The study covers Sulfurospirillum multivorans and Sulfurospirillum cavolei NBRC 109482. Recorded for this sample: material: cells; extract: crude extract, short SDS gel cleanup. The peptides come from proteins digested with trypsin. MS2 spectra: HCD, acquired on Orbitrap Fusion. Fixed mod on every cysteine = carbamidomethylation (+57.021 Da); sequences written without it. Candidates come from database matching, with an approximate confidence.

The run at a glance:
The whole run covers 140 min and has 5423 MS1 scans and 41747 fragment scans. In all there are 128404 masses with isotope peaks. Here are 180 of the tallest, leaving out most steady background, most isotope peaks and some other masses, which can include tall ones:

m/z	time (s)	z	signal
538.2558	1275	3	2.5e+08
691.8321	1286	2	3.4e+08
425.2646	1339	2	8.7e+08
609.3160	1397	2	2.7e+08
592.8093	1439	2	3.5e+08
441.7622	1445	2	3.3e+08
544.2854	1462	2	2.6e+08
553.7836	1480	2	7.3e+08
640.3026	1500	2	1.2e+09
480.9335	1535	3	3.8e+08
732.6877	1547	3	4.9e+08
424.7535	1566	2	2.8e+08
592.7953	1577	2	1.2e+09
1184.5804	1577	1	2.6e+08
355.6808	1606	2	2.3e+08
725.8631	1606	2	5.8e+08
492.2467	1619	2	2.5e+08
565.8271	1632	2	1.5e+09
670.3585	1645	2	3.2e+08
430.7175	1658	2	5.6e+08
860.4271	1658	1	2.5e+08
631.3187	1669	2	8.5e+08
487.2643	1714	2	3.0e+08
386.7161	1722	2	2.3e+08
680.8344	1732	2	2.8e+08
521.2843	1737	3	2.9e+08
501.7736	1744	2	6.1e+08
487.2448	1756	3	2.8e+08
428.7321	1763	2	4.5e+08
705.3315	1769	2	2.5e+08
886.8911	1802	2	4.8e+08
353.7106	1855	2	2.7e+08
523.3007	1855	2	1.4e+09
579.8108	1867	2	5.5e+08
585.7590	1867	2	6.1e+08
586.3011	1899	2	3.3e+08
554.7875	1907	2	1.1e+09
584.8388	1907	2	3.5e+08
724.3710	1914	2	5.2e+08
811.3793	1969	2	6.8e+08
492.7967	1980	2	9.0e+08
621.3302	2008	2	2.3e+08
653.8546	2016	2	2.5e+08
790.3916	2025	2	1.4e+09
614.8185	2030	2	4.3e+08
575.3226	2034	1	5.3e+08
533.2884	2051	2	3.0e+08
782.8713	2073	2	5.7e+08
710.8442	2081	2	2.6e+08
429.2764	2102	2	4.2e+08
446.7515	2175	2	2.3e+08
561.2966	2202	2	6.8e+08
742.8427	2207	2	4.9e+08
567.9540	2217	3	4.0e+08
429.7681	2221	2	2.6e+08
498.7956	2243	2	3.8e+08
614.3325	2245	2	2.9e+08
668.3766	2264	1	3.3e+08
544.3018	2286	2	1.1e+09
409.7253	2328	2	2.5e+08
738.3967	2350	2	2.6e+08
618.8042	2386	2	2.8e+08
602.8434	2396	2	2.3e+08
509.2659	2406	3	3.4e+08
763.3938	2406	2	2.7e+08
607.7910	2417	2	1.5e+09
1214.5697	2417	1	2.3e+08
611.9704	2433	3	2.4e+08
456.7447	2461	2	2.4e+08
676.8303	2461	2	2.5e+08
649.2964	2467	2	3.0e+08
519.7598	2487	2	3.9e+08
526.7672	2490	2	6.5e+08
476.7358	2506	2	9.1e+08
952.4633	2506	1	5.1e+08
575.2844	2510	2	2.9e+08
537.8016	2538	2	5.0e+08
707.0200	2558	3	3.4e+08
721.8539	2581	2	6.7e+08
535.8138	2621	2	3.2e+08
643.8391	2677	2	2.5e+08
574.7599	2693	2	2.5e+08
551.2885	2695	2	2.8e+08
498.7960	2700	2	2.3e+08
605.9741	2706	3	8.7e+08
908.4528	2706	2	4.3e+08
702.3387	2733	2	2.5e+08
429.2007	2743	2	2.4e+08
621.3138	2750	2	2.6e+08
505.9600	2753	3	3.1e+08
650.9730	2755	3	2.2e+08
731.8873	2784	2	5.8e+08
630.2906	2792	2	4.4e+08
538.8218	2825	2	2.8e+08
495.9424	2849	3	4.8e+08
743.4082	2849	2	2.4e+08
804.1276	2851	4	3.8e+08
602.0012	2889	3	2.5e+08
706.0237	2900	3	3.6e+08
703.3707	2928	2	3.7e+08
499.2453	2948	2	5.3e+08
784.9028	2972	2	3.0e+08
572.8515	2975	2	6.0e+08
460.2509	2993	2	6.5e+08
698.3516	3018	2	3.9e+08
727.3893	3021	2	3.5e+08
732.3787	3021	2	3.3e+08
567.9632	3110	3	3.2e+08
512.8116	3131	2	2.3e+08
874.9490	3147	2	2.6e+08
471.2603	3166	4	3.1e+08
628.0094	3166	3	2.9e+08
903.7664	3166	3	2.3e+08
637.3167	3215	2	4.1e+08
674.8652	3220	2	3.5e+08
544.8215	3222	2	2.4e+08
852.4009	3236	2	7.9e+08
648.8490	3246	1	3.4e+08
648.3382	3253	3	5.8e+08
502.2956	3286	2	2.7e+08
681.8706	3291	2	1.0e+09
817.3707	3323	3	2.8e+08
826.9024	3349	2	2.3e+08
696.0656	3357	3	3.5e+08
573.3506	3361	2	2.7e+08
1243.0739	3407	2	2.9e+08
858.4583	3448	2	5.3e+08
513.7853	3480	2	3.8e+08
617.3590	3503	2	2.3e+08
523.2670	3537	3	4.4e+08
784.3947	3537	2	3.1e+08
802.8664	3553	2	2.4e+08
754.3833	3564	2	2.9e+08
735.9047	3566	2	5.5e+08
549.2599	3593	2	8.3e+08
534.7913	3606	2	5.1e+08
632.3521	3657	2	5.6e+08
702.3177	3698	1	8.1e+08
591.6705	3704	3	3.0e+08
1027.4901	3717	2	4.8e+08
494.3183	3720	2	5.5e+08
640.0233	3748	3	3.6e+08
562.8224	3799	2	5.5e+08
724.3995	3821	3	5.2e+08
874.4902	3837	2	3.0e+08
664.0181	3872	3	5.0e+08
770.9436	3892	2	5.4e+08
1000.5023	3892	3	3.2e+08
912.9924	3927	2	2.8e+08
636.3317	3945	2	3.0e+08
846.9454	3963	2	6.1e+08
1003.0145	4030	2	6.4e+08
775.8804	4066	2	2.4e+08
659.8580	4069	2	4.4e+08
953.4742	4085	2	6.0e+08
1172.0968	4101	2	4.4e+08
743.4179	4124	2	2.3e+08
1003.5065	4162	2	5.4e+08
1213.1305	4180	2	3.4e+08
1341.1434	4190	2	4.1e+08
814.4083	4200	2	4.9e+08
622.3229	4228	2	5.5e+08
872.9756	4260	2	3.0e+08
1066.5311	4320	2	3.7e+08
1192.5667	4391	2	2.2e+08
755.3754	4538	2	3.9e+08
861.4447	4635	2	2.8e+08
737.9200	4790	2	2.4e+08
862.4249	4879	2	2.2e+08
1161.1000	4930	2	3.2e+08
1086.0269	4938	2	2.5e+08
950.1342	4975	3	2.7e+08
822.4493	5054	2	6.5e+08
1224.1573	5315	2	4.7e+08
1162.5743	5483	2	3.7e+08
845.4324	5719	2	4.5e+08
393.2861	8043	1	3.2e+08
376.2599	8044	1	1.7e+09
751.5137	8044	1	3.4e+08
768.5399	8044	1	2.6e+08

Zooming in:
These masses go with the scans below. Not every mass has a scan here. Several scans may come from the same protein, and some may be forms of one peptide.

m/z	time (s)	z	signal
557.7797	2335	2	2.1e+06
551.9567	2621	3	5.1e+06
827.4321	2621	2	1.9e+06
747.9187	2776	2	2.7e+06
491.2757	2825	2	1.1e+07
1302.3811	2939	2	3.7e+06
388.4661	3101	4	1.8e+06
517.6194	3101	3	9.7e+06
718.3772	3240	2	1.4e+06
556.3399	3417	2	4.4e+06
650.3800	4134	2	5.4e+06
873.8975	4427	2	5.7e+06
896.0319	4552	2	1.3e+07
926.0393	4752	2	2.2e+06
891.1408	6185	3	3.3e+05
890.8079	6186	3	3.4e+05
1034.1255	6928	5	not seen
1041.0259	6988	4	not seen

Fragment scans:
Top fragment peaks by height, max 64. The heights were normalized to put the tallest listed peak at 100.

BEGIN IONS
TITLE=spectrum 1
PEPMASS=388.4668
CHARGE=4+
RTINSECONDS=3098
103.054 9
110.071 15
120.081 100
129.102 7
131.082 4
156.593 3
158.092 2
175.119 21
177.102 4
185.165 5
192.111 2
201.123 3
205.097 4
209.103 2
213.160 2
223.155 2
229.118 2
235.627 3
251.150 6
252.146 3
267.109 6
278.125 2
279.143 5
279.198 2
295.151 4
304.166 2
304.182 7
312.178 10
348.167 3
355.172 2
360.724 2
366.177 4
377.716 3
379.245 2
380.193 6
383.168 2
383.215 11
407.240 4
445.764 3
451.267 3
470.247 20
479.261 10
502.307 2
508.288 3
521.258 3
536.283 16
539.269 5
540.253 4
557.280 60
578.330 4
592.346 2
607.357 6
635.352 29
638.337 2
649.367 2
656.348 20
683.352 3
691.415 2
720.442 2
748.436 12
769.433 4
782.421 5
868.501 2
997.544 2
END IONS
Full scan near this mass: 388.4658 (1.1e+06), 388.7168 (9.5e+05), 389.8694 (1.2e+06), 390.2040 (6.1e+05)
Ion assignments: {"y1+ +R": 175.119, "y2+ +H": 312.178, "y2++": 156.593, "y3+ +A": 383.215, "y3++": 192.111, "y4+ +S": 470.247, "y4++": 235.627, "y5+ +S": 557.280, "y5++": 279.143, "y6+ +V": 656.348, "y7+ +I": 769.433, "y8+ +V": 868.501, "y9+ +E": 997.544, "b2+ +FG": 205.097, "b3+ +V": 304.166, "b6+ +LHE": 683.352, "b7+ +V": 782.421, "y1-NH3+": 158.092, "y2-NH3+": 295.151, "y5-H2O+": 539.269, "y5-NH3+": 540.253, "y6-H2O+": 638.337, "a2+": 177.102, "internal VL-CO": 185.165, "internal EV-CO": 201.123, "internal AH": 209.103, "internal VL": 213.160, "internal LH-CO": 223.155, "internal EV": 229.118, "internal LH": 251.150, "internal HE": 267.109, "internal HEV-H2O": 348.167, "internal HEV": 366.177, "internal LHE": 380.193, "internal SSAH": 383.168, "internal GVLH": 407.240, "internal VLHE": 479.261, "Imm-H": 110.071, "Imm-F": 120.081}
Best hit: FGVLHEVIVSSAHR, 99%
From: N5-carboxyaminoimidazole ribonucleotide mutase (purE, A0AA86AMN4)

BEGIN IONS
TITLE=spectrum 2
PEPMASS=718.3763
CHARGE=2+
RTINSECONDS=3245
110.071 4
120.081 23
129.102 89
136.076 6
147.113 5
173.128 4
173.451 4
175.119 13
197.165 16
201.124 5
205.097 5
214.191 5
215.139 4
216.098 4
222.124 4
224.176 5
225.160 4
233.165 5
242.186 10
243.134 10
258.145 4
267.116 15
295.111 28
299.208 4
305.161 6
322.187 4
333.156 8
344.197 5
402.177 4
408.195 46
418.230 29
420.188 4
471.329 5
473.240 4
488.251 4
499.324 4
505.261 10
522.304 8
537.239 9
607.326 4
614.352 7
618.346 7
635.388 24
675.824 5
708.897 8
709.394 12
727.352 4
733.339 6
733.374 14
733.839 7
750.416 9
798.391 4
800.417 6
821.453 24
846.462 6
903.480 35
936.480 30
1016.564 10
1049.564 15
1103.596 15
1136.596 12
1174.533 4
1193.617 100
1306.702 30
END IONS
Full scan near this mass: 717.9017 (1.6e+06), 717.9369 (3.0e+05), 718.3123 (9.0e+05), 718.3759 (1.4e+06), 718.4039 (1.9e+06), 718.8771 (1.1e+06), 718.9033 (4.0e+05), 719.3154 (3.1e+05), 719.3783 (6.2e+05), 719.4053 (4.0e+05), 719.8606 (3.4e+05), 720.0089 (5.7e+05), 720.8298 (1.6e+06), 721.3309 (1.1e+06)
Ion assignments: {"y1+ +K": 147.113, "y4+ +PSS": 418.230, "y5+ +S": 505.261, "y6+ +L": 618.346, "y7+ +D": 733.374, "y8+ +I": 846.462, "y9+ +G": 903.480, "y10+ +L": 1016.564, "y11+ +S": 1103.596, "b2+ +FG": 205.097, "b3+ +Q": 333.156, "b4+ +S": 420.188, "y1-H2O+": 129.102, "y12-H2O++": 607.326, "b4-H2O+": 402.177, "a3+": 305.161, "internal SLG": 258.145, "Imm-F": 120.081}
Best hit: FGQSLGIDLSPSSK, 99%
From: Radical SAM family protein (SMUL_0404, A0AA86AJH1)
Probably co-isolated: KIGSLDADITVFR, 2+, precursor 717.90. Ions: y1+ 175.119, b2+ 242.186, b3+ 299.208, y2+ 322.187, b5+ 499.324, y4+ 522.304, b6+ 614.352, y5+ 635.388, y6+ 750.416, b8+ 800.417, y7+ 821.453, y8+ 936.480, y9+ 1049.564, y10+ 1136.596, y11+ 1193.617, y12+ 1306.702

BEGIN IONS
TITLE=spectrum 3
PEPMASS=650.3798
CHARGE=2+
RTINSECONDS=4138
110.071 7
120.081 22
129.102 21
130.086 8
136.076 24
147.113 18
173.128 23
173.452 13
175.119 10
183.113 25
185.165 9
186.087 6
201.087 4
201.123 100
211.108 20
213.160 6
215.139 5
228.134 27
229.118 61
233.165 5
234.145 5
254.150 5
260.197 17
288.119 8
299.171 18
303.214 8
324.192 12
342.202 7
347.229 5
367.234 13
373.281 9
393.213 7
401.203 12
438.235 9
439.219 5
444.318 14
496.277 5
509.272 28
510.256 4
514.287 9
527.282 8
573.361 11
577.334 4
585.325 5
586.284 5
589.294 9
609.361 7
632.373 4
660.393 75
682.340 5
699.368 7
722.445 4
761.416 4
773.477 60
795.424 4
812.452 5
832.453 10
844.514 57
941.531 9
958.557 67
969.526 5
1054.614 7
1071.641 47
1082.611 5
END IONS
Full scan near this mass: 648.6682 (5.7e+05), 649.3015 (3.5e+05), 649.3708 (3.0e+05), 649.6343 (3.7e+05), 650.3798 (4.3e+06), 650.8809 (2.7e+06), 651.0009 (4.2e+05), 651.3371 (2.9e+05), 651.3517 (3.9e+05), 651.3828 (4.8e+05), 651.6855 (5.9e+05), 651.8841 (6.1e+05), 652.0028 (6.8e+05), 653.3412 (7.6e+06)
Ion assignments: {"y1+ +K": 147.113, "y2+ +L": 260.197, "y3+ +L": 373.281, "y4+ +A": 444.318, "y5+ +E": 573.361, "y6+ +S": 660.393, "y7+ +L": 773.477, "y8+ +A": 844.514, "y9+ +N": 958.557, "y10+ +L": 1071.641, "b2+ +EV": 229.118, "b3+ +L": 342.202, "b5+ +NA": 527.282, "y1-H2O+": 129.102, "y1-NH3+": 130.086, "y9-NH3+": 941.531, "y10-NH3+": 1054.614, "b2-H2O+": 211.108, "b3-H2O+": 324.192, "b4-H2O+": 438.235, "b4-NH3+": 439.219, "b5-H2O+": 509.272, "b5-NH3+": 510.256, "a2+": 201.123, "internal VL-CO": 185.165, "internal NA": 186.087, "internal EA": 201.087, "internal VL": 213.160, "internal LN": 228.134, "internal SEA": 288.119, "internal LNA": 299.171, "internal ALSE": 401.203}
Best hit: EVLNALSEALLK, 99%
From: Radical SAM family protein (SMUL_0404, A0AA86AJH1)

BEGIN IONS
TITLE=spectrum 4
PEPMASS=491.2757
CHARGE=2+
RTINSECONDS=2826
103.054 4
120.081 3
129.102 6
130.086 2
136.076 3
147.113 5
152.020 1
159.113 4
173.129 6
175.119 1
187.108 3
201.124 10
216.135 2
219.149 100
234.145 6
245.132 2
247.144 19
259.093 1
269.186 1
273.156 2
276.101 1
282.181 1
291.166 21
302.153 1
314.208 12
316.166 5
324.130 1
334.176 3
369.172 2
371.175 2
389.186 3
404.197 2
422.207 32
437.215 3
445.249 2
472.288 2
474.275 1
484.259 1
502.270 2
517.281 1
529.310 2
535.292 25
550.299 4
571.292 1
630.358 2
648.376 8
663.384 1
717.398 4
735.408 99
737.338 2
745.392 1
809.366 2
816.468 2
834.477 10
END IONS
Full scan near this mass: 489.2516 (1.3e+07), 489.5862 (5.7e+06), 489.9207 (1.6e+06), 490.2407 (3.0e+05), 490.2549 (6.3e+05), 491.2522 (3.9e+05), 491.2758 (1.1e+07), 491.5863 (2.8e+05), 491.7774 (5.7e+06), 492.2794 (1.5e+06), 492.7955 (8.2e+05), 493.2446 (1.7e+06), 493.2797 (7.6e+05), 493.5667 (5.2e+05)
Ion assignments: {"y1+ +K": 147.113, "y2+ +S": 234.145, "y3+ +G": 291.166, "y4+ +M": 422.207, "y5+ +I": 535.292, "y6+ +I": 648.376, "y7+ +S": 735.408, "y8+ +V": 834.477, "b2+ +FV": 247.144, "b3+ +S": 334.176, "y1-H2O+": 129.102, "y1-NH3+": 130.086, "y2-H2O+": 216.135, "y3-H2O+": 273.156, "y4-H2O+": 404.197, "y5-H2O+": 517.281, "y7-H2O+": 717.398, "y8-H2O+": 816.468, "b3-H2O+": 316.166, "a2+": 219.149, "internal VS-CO": 159.113, "internal SI-CO": 173.129, "internal VS": 187.108, "internal SI": 201.124, "internal IM": 245.132, "internal MGS": 276.101, "internal IMG": 302.153, "internal SII": 314.208, "internal IMGS": 389.186, "internal SIIM": 445.249, "Imm-F": 120.081}
Best hit: FVSIIMGSK, 80%; alternatively FVSILMGSK, 15%
From: N5-carboxyaminoimidazole ribonucleotide mutase (purE, A0AA86AMN4)

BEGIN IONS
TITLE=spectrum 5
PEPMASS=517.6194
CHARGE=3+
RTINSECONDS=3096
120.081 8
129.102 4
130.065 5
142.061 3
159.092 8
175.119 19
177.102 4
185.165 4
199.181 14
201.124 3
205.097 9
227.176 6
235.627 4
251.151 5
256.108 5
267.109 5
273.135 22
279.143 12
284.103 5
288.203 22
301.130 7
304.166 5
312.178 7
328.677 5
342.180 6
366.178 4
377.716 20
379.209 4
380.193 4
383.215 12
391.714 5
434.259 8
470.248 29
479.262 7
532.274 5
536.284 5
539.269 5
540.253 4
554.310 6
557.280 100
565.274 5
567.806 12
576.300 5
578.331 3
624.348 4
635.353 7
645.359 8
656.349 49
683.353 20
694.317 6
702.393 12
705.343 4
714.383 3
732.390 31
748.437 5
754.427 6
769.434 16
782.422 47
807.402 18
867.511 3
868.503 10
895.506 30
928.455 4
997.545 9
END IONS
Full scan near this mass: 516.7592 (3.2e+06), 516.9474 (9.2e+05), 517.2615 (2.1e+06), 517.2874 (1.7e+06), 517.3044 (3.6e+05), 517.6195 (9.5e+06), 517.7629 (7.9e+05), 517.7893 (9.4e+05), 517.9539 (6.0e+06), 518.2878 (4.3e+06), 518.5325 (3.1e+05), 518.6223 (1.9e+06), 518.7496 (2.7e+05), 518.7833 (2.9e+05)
Same neutral mass as scan 1, at another charge and at about the same time. The peaks in common include scan 1's y4+, y4++, y5+, y5++, y6+, y7+, y8+ and y9+.
Ion assignments: {"y1+ +R": 175.119, "y2+ +H": 312.178, "y3+ +A": 383.215, "y4+ +S": 470.248, "y4++": 235.627, "y5+ +S": 557.280, "y5++": 279.143, "y6+ +V": 656.349, "y6++": 328.677, "y7+ +I": 769.434, "y8+ +V": 868.503, "y9+ +E": 997.545, "y10++ +H": 567.806, "y11++ +L": 624.348, "y13++ +GV": 702.393, "b2+ +FG": 205.097, "b3+ +V": 304.166, "b5+ +LH": 554.310, "b6+ +E": 683.353, "b6++": 342.180, "b7+ +V": 782.422, "b7++": 391.714, "b8+ +I": 895.506, "y5-H2O+": 539.269, "y5-NH3+": 540.253, "a2+": 177.102, "a7+": 754.427, "a8+": 867.511, "internal LH": 251.151, "internal HE": 267.109, "internal HEV": 366.178, "internal LHE": 380.193, "internal VLHE": 479.262, "Imm-F": 120.081}
Best hit: FGVLHEVIVSSAHR, 99%
From: N5-carboxyaminoimidazole ribonucleotide mutase (purE, A0AA86AMN4)

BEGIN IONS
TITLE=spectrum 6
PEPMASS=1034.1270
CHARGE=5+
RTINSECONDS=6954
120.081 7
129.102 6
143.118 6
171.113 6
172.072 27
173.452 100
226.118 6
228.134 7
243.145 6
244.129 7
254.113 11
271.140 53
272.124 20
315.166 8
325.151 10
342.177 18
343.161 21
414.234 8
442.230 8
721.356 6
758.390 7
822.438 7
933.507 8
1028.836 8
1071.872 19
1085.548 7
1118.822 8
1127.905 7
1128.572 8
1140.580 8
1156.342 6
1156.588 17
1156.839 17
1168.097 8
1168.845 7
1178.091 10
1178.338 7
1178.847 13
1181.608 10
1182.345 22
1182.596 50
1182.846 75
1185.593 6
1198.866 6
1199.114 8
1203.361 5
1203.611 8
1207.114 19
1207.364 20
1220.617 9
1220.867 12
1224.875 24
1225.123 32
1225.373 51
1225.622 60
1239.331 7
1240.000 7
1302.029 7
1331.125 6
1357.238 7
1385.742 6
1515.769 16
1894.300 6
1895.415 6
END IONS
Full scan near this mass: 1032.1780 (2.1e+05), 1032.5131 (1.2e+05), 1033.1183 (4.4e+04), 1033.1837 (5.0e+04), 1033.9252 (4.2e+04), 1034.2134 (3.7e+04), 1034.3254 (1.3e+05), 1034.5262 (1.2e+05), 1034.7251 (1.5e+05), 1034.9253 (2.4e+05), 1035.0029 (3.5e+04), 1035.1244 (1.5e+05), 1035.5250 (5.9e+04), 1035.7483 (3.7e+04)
Ion assignments: no assignments
Best hit: no confident match

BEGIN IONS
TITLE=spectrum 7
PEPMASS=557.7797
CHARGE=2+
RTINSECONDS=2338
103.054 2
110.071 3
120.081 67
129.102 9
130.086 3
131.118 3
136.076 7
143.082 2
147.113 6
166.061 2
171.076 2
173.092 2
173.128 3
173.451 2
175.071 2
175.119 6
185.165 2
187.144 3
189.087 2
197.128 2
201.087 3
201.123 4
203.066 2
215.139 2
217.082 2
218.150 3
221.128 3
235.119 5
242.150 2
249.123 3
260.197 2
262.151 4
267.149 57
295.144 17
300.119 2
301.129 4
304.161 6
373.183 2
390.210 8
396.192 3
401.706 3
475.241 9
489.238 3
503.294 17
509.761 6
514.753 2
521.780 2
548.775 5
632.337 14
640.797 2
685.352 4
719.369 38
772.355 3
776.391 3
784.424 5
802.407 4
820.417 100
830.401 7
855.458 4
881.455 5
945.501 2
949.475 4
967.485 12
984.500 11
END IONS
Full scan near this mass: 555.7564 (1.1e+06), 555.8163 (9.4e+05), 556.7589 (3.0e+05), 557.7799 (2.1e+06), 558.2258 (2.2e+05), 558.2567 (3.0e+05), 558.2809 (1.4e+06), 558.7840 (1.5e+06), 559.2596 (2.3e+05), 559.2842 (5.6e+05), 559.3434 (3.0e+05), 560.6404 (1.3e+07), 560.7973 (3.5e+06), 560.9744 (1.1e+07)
Ion assignments: {"y1+ +R": 175.119, "y2+ +S": 262.151, "y3+ +Q": 390.210, "y4+ +I": 503.294, "y5+ +E": 632.337, "y6+ +S": 719.369, "y7+ +T": 820.417, "y8+ +F": 967.485, "b2+ +FF": 295.144, "b3+ +T": 396.192, "y3-NH3+": 373.183, "y7-H2O+": 802.407, "y7-H2O++": 401.706, "y8-H2O+": 949.475, "y8-H2O++": 475.241, "a2+": 267.149, "precursor-H2O++": 548.775, "internal TS-H2O": 171.076, "internal TS": 189.087, "internal SE": 217.082, "internal FT-CO": 221.128, "internal IQ": 242.150, "internal FT": 249.123, "Imm-F": 120.081}
Best hit: FFTSEIQSR, 99%
From: Diguanylate cyclase (SMUL_2148, A0AA86AMG1)

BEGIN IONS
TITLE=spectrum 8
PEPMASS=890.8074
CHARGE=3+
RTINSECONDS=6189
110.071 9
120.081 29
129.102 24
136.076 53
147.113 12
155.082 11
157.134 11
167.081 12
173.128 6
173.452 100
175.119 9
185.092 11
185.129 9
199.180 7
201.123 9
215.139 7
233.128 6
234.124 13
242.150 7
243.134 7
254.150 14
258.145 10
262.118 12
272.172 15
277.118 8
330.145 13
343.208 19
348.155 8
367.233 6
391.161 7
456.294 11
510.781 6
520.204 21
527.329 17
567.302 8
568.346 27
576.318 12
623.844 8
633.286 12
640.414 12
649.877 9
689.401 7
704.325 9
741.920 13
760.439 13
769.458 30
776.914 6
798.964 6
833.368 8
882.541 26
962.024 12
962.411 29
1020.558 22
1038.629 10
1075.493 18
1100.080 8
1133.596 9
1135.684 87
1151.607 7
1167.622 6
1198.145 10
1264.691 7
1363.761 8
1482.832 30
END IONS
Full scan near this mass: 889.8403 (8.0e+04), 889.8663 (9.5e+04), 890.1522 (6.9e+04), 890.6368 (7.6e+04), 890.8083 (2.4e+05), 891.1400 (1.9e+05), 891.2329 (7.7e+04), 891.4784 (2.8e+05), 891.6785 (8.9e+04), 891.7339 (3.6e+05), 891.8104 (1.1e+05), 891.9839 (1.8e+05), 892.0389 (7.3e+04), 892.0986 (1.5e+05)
Ion assignments: {"y1+ +R": 175.119, "y2+ +P": 272.172, "y3+ +A": 343.208, "y4+ +I": 456.294, "y5+ +A": 527.329, "y6+ +L": 640.414, "y7+ +E": 769.458, "y8+ +I": 882.541, "y10+ +GV": 1038.629, "y11+ +P": 1135.684, "y11++": 568.346, "y12++ +Y": 649.877, "y14+ +PS": 1482.832, "y14++": 741.920, "b2+ +NF": 262.118, "b3+ +E": 391.161, "b4+ +E": 520.204, "b5+ +I": 633.286, "b6+ +A": 704.325, "b7+ +E": 833.368, "b8+ +E": 962.411, "b9+ +I": 1075.493, "a2+": 234.124, "internal PG": 155.082, "internal PS-H2O": 167.081, "internal PS": 185.092, "internal EI-CO": 215.139, "internal EI": 243.134, "internal PGV": 254.150, "internal FE": 277.118, "internal PSY-H2O": 330.145, "internal PSY": 348.155, "internal PGVI": 367.233, "Imm-F": 120.081, "Imm-Y": 136.076}
Best hit: NFEEIAEEILPSYPGVIELAIAPR, 99%
From: Diguanylate cyclase (SMUL_2148, A0AA86AMG1)
Probably co-isolated: AISLGAHTGIETLVFEVSALKEQFPYALGMLQK, 4+, precursor 891.23. Ions: y1+ 147.113, b2+ 185.129, y5+ 576.318, y6+ 689.401, y7+ 760.439, y9+ 1020.558, b12+ 1151.607, y10+ 1167.622, b13+ 1264.691, b14+ 1363.761

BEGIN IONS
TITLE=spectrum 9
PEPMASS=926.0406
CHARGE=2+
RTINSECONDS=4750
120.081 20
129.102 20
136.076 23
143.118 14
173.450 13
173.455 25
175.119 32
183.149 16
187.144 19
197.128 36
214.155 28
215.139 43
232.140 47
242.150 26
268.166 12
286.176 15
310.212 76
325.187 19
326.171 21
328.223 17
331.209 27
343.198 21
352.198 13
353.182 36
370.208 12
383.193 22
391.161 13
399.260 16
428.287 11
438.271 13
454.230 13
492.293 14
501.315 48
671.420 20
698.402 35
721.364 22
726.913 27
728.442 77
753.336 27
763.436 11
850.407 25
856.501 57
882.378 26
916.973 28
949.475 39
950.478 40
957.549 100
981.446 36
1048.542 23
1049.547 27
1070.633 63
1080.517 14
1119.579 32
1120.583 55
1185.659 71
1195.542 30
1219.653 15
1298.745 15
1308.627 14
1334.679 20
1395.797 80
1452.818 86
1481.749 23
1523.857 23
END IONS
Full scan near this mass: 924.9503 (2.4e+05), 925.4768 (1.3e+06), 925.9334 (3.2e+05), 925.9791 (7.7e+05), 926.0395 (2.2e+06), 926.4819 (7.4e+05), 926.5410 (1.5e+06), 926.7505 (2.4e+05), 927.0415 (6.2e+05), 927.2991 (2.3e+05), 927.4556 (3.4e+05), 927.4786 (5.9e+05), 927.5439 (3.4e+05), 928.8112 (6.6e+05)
Ion assignments: {"y1+ +R": 175.119, "y2+ +G": 232.140, "y3+ +V": 331.209, "y5+ +GL": 501.315, "y7+ +GI": 671.420, "y8+ +G": 728.442, "y9+ +Q": 856.501, "y10+ +T": 957.549, "y11+ +L": 1070.633, "y12+ +D": 1185.659, "y13+ +L": 1298.745, "y14+ +P": 1395.797, "y14++": 698.402, "y15+ +G": 1452.818, "y15++": 726.913, "y16+ +A": 1523.857, "b2+ +LT": 215.139, "b3+ +L": 328.223, "b4+ +A": 399.260, "b2-H2O+": 197.128, "b3-H2O+": 310.212, "b5-H2O+": 438.271, "b8-H2O+": 763.436, "a2+": 187.144, "internal GPL": 268.166, "internal TLA": 286.176, "internal LTQ-H2O": 325.187, "internal PLD": 326.171, "internal LTQ": 343.198, "internal GPLD": 383.193}
Best hit: LTLAGPLDLTQGGIGLVGR, 99%
From: Diguanylate cyclase (SMUL_2148, A0AA86AMG1)
Probably co-isolated: QIQFDVAVVEGGDVFAR, 2+, precursor 925.48. Ions: b2+ 242.150, b3+ 370.208, y4+ 492.293, y7+ 721.364, y8+ 850.407, y9+ 949.475, y10+ 1048.542, y11+ 1119.579

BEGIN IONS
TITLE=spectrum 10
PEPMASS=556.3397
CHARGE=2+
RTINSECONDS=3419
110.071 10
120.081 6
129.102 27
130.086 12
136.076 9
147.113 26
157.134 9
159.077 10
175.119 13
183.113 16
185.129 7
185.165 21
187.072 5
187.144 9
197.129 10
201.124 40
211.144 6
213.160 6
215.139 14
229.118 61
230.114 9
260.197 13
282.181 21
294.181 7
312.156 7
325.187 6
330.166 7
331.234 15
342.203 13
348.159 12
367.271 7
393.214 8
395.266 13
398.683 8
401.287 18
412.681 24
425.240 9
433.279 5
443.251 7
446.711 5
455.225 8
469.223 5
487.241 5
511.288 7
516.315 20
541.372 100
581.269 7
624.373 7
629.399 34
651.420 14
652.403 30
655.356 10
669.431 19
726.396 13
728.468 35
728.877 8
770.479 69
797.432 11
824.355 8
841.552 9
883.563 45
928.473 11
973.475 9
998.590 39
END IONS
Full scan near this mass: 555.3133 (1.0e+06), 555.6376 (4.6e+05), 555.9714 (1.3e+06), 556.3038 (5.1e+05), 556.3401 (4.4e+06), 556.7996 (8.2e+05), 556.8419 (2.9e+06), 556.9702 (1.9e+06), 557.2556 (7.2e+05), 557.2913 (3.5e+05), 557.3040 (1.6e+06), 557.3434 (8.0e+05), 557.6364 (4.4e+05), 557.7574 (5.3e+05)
Ion assignments: {"y1+ +K": 147.113, "y2+ +I": 260.197, "y3+ +A": 331.234, "y5+ +PL": 541.372, "y6+ +Q": 669.431, "y7+ +T": 770.479, "y8+ +L": 883.563, "y9+ +D": 998.590, "b2+ +LD": 229.118, "b3+ +L": 342.203, "b4+ +T": 443.251, "y1-H2O+": 129.102, "y1-NH3+": 130.086, "y6-NH3+": 652.403, "y8-H2O++": 433.279, "b4-H2O+": 425.240, "a2+": 201.124, "internal LA-CO": 157.134, "internal LA": 185.129, "internal LT-CO": 187.144, "internal LT-H2O": 197.129, "internal PL": 211.144, "internal LT": 215.139, "internal TQ": 230.114, "internal PLA": 282.181, "internal DLT-H2O": 312.156, "internal DLT": 330.166, "internal PLAI": 395.266}
Best hit: LDLTQPLAIK, 99%
From: Heat-inducible transcription repressor HrcA (hrcA, A0AA86APG3)
Probably co-isolated: DAKEHNEIVLDILR, 3+, precursor 555.64. Ions: y1+ 175.119, b2+ 187.072, y3+ 401.287, y4+ 516.315, b5+ 581.269, y5+ 629.399, y6+ 728.468, b7+ 824.355, y7+ 841.552

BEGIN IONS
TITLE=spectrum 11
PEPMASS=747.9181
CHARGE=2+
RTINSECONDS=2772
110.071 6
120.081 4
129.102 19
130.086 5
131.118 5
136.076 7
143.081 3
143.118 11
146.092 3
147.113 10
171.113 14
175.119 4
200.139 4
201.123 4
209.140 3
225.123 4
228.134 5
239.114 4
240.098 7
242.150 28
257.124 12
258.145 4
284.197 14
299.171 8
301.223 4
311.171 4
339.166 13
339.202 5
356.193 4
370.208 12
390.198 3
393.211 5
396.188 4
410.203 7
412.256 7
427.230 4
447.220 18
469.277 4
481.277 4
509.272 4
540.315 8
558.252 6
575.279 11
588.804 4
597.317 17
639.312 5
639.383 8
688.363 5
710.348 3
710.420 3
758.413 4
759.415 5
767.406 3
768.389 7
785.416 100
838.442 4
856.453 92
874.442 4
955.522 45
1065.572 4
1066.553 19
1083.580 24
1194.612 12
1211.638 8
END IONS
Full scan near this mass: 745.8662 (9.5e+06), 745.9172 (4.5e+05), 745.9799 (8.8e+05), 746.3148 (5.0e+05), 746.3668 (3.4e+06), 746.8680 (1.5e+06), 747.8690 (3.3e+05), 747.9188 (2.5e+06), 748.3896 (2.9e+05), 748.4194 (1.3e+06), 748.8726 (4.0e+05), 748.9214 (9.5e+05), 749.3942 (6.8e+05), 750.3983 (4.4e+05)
Ion assignments: {"y1+ +K": 147.113, "y3+ +NE": 390.198, "y4+ +G": 447.220, "y5+ +Q": 575.279, "y6+ +L": 688.363, "y7+ +P": 785.416, "y7++": 393.211, "y8+ +A": 856.453, "y9+ +V": 955.522, "y10+ +Q": 1083.580, "y11+ +Q": 1211.638, "b2+ +GI": 171.113, "b3+ +I": 284.197, "b4+ +Q": 412.256, "b5+ +Q": 540.315, "b6+ +V": 639.383, "b7+ +A": 710.420, "y1-H2O+": 129.102, "y1-NH3+": 130.086, "y2-H2O+": 258.145, "y5-NH3+": 558.252, "y7-H2O+": 767.406, "y7-NH3+": 768.389, "y8-H2O+": 838.442, "y10-H2O+": 1065.572, "y10-NH3+": 1066.553, "y11-NH3+": 1194.612, "y11-H2O++": 597.317, "a2+": 143.118, "internal QV-CO": 200.139, "internal QV": 228.134, "internal IQ": 242.150, "internal QQ": 257.124, "internal QVA": 299.171, "internal PLQ": 339.202, "internal QQV": 356.193, "internal IQQ": 370.208, "internal QQVA": 427.230, "internal IQQV": 469.277, "internal PLQGNE": 639.312}
Best hit: GIIQQVAPLQGNEK, 99%
From: Diguanylate cyclase (SMUL_2148, A0AA86AMG1)

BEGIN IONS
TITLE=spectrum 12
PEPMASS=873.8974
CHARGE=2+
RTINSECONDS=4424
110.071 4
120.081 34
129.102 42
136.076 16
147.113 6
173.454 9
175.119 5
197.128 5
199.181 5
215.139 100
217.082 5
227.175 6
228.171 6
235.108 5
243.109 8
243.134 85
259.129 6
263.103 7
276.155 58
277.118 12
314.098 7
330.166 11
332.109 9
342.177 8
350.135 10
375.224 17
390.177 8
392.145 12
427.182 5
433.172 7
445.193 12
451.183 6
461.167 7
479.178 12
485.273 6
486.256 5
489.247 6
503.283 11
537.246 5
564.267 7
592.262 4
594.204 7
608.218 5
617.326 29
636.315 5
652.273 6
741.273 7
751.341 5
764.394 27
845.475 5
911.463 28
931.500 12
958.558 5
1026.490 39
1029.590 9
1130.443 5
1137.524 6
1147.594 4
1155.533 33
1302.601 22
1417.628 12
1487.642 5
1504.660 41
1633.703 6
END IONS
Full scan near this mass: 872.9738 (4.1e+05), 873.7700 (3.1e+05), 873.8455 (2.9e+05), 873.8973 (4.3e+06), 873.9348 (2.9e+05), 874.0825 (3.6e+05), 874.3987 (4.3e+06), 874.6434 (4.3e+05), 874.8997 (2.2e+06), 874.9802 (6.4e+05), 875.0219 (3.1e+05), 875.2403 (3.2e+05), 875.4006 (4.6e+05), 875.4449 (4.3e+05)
Ion assignments: {"y2+ +KE": 276.155, "y3+ +V": 375.224, "y4+ +Q": 503.283, "y5+ +N": 617.326, "y6+ +F": 764.394, "y7+ +F": 911.463, "y8+ +D": 1026.490, "y9+ +E": 1155.533, "y10+ +F": 1302.601, "y11+ +D": 1417.628, "y12+ +S": 1504.660, "y13+ +E": 1633.703, "b2+ +IE": 243.134, "b3+ +S": 330.166, "b4+ +D": 445.193, "b5+ +F": 592.262, "y2-NH3+": 259.129, "y4-H2O+": 485.273, "y4-NH3+": 486.256, "y9-H2O+": 1137.524, "y12-NH3+": 1487.642, "b4-H2O+": 427.182, "a2+": 215.139, "a5+": 564.267, "internal ES": 217.082, "internal VK": 228.171, "internal DF-CO": 235.108, "internal NQ": 243.109, "internal DF": 263.103, "internal FE": 277.118, "internal ESD-H2O": 314.098, "internal ESD": 332.109, "internal NQV": 342.177, "internal SDF": 350.135, "internal FNQ": 390.177, "internal DFE": 392.145, "internal ESDF": 479.178, "internal FNQV": 489.247, "internal FFNQ": 537.246, "Imm-F": 120.081}
Best hit: IESDFEDFFNQVKE, 99%
From: Heat-inducible transcription repressor HrcA (hrcA, A0AA86APG3)

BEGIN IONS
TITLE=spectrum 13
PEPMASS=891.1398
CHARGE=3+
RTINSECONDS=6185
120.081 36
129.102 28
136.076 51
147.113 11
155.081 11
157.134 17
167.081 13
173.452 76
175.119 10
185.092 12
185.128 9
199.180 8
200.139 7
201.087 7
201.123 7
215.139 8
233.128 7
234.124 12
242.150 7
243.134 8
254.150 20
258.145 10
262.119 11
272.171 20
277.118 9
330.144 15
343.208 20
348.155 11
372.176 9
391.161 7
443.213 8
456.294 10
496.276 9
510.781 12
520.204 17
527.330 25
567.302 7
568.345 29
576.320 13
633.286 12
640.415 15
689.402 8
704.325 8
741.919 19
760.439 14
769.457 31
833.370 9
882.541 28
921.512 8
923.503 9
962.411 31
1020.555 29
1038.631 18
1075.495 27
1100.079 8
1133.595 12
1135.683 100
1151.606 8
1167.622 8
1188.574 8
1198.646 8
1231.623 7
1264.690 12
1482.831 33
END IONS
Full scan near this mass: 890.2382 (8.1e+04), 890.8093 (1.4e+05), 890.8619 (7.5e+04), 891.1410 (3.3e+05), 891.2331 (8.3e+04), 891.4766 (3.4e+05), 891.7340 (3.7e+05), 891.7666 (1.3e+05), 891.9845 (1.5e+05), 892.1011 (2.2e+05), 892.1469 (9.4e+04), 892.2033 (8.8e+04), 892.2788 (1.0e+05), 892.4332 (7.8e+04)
Ion assignments: {"y1+ +R": 175.119, "y2+ +P": 272.171, "y3+ +A": 343.208, "y4+ +I": 456.294, "y5+ +A": 527.330, "y6+ +L": 640.415, "y7+ +E": 769.457, "y8+ +I": 882.541, "y10+ +GV": 1038.631, "y11+ +P": 1135.683, "y11++": 568.345, "y14+ +PSY": 1482.831, "y14++": 741.919, "b2+ +NF": 262.119, "b3+ +E": 391.161, "b4+ +E": 520.204, "b5+ +I": 633.286, "b6+ +A": 704.325, "b7+ +E": 833.370, "b8+ +E": 962.411, "b9+ +I": 1075.495, "b10+ +L": 1188.574, "a2+": 234.124, "internal PG": 155.081, "internal IA-CO": 157.134, "internal PS-H2O": 167.081, "internal PS": 185.092, "internal IA": 185.128, "internal AE": 201.087, "internal EI-CO": 215.139, "internal EI": 243.134, "internal PGV": 254.150, "internal FE": 277.118, "internal PSY-H2O": 330.144, "internal PSY": 348.155, "internal EEI": 372.176, "internal EEIA": 443.213, "internal PGVIE": 496.276, "Imm-F": 120.081, "Imm-Y": 136.076}
Best hit: NFEEIAEEILPSYPGVIELAIAPR via the M+1 peak, 99%
From: Diguanylate cyclase (SMUL_2148, A0AA86AMG1)

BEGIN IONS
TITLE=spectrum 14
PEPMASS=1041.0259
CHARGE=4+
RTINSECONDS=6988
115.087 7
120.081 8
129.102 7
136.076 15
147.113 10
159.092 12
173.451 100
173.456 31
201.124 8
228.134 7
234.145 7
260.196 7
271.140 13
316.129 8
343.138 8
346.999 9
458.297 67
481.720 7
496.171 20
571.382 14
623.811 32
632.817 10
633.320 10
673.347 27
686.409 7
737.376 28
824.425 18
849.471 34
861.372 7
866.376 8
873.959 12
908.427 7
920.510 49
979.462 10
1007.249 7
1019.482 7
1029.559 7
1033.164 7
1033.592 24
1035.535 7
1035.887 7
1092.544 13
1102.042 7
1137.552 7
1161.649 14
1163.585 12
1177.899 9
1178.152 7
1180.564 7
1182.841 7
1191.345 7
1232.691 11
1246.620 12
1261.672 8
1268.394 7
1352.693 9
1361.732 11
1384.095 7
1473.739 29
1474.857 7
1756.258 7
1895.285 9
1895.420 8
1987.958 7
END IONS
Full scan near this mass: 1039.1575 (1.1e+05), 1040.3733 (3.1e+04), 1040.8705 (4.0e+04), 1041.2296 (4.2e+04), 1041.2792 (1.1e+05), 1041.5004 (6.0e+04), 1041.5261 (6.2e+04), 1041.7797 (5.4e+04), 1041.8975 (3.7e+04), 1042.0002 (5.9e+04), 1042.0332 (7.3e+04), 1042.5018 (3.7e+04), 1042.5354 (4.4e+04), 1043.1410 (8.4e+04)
Ion assignments: no assignments
Best hit: no reliable match

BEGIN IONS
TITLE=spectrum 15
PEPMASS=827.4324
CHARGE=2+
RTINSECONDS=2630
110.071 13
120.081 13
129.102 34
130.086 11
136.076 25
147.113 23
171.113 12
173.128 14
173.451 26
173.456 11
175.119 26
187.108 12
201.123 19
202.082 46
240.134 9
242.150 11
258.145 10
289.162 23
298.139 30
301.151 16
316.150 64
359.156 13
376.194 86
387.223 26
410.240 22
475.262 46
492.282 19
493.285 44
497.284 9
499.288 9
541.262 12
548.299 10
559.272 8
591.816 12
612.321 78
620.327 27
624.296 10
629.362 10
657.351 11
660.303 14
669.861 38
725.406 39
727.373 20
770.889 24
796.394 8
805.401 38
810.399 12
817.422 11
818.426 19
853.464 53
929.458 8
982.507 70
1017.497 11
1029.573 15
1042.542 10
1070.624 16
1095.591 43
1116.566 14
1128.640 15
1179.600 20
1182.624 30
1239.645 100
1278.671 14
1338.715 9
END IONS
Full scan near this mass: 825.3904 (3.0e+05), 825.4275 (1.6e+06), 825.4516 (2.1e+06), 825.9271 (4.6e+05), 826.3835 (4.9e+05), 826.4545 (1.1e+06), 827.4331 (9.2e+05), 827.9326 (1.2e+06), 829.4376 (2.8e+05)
Ion assignments: {"y1+ +R": 175.119, "y3+ +GG": 289.162, "y4+ +S": 376.194, "y5+ +V": 475.262, "y6+ +H": 612.321, "y7+ +L": 725.406, "y8+ +Q": 853.464, "y9+ +E": 982.507, "y10+ +L": 1095.591, "y10++": 548.299, "y11+ +S": 1182.624, "y11++": 591.816, "y12+ +G": 1239.645, "y12++": 620.327, "y13+ +V": 1338.715, "y13++": 669.861, "y14++ +D": 727.373, "y15++ +S": 770.889, "b2+ +LS": 201.123, "b3+ +D": 316.150, "b6+ +VGS": 559.272, "b9+ +LEQ": 929.458, "b10+ +L": 1042.542, "b11+ +H": 1179.600, "b12+ +V": 1278.671, "b3-H2O+": 298.139, "b6-H2O+": 541.262, "a2+": 173.128, "precursor-H2O++": 818.426, "internal VS": 187.108, "internal SGG": 202.082, "internal GSL-H2O": 240.134, "internal QL": 242.150, "internal GSL": 258.145, "internal VSGG": 301.151, "internal SDVG": 359.156, "Imm-H": 110.071}
Best hit: LSDVGSLEQLHVSGGR, 99%
From: Heat-inducible transcription repressor HrcA (hrcA, A0AA86APG3)

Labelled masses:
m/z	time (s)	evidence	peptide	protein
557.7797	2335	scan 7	FFTSEIQSR	Diguanylate cyclase (A0AA86AMG1)
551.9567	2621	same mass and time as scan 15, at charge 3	LSDVGSLEQLHVSGGR	hrcA
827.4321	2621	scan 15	LSDVGSLEQLHVSGGR	hrcA
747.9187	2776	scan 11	GIIQQVAPLQGNEK	Diguanylate cyclase (A0AA86AMG1)
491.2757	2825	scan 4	FVSIIMGSK (I or L uncertain)	purE
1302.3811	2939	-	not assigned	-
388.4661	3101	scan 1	FGVLHEVIVSSAHR	purE
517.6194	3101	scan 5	FGVLHEVIVSSAHR	purE
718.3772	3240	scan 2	FGQSLGIDLSPSSK	Radical SAM family protein (A0AA86AJH1)
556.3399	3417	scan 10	LDLTQPLAIK	hrcA
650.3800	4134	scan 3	EVLNALSEALLK	Radical SAM family protein (A0AA86AJH1)
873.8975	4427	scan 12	IESDFEDFFNQVKE	hrcA
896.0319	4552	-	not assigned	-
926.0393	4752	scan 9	LTLAGPLDLTQGGIGLVGR	Diguanylate cyclase (A0AA86AMG1)
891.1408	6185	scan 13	NFEEIAEEILPSYPGVIELAIAPR via the M+1 peak	Diguanylate cyclase (A0AA86AMG1)
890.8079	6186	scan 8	NFEEIAEEILPSYPGVIELAIAPR	Diguanylate cyclase (A0AA86AMG1)
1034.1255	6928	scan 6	not assigned	-
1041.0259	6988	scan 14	not assigned	-

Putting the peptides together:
- Scans 1, 4 and 5: 2 peptides of N5-carboxyaminoimidazole ribonucleotide mutase (purE, A0AA86AMN4). These scans cover residues 3-11 and 27-40 of its 164 residues.
- Scans 2 and 3: 2 peptides of Radical SAM family protein (SMUL_0404, A0AA86AJH1). These scans cover residues 28-41 and 69-80 of its 317 residues.
- Scans 7, 8, 9, 11 and 13: 4 peptides of Diguanylate cyclase (SMUL_2148, A0AA86AMG1). These scans cover residues 85-122, 147-165 and 593-601 of its 868 residues.
- Scans 10, 12 and 15: 3 peptides of Heat-inducible transcription repressor HrcA (hrcA, A0AA86APG3). These scans cover residues 50-65, 80-89 and 254-267 of its 267 residues.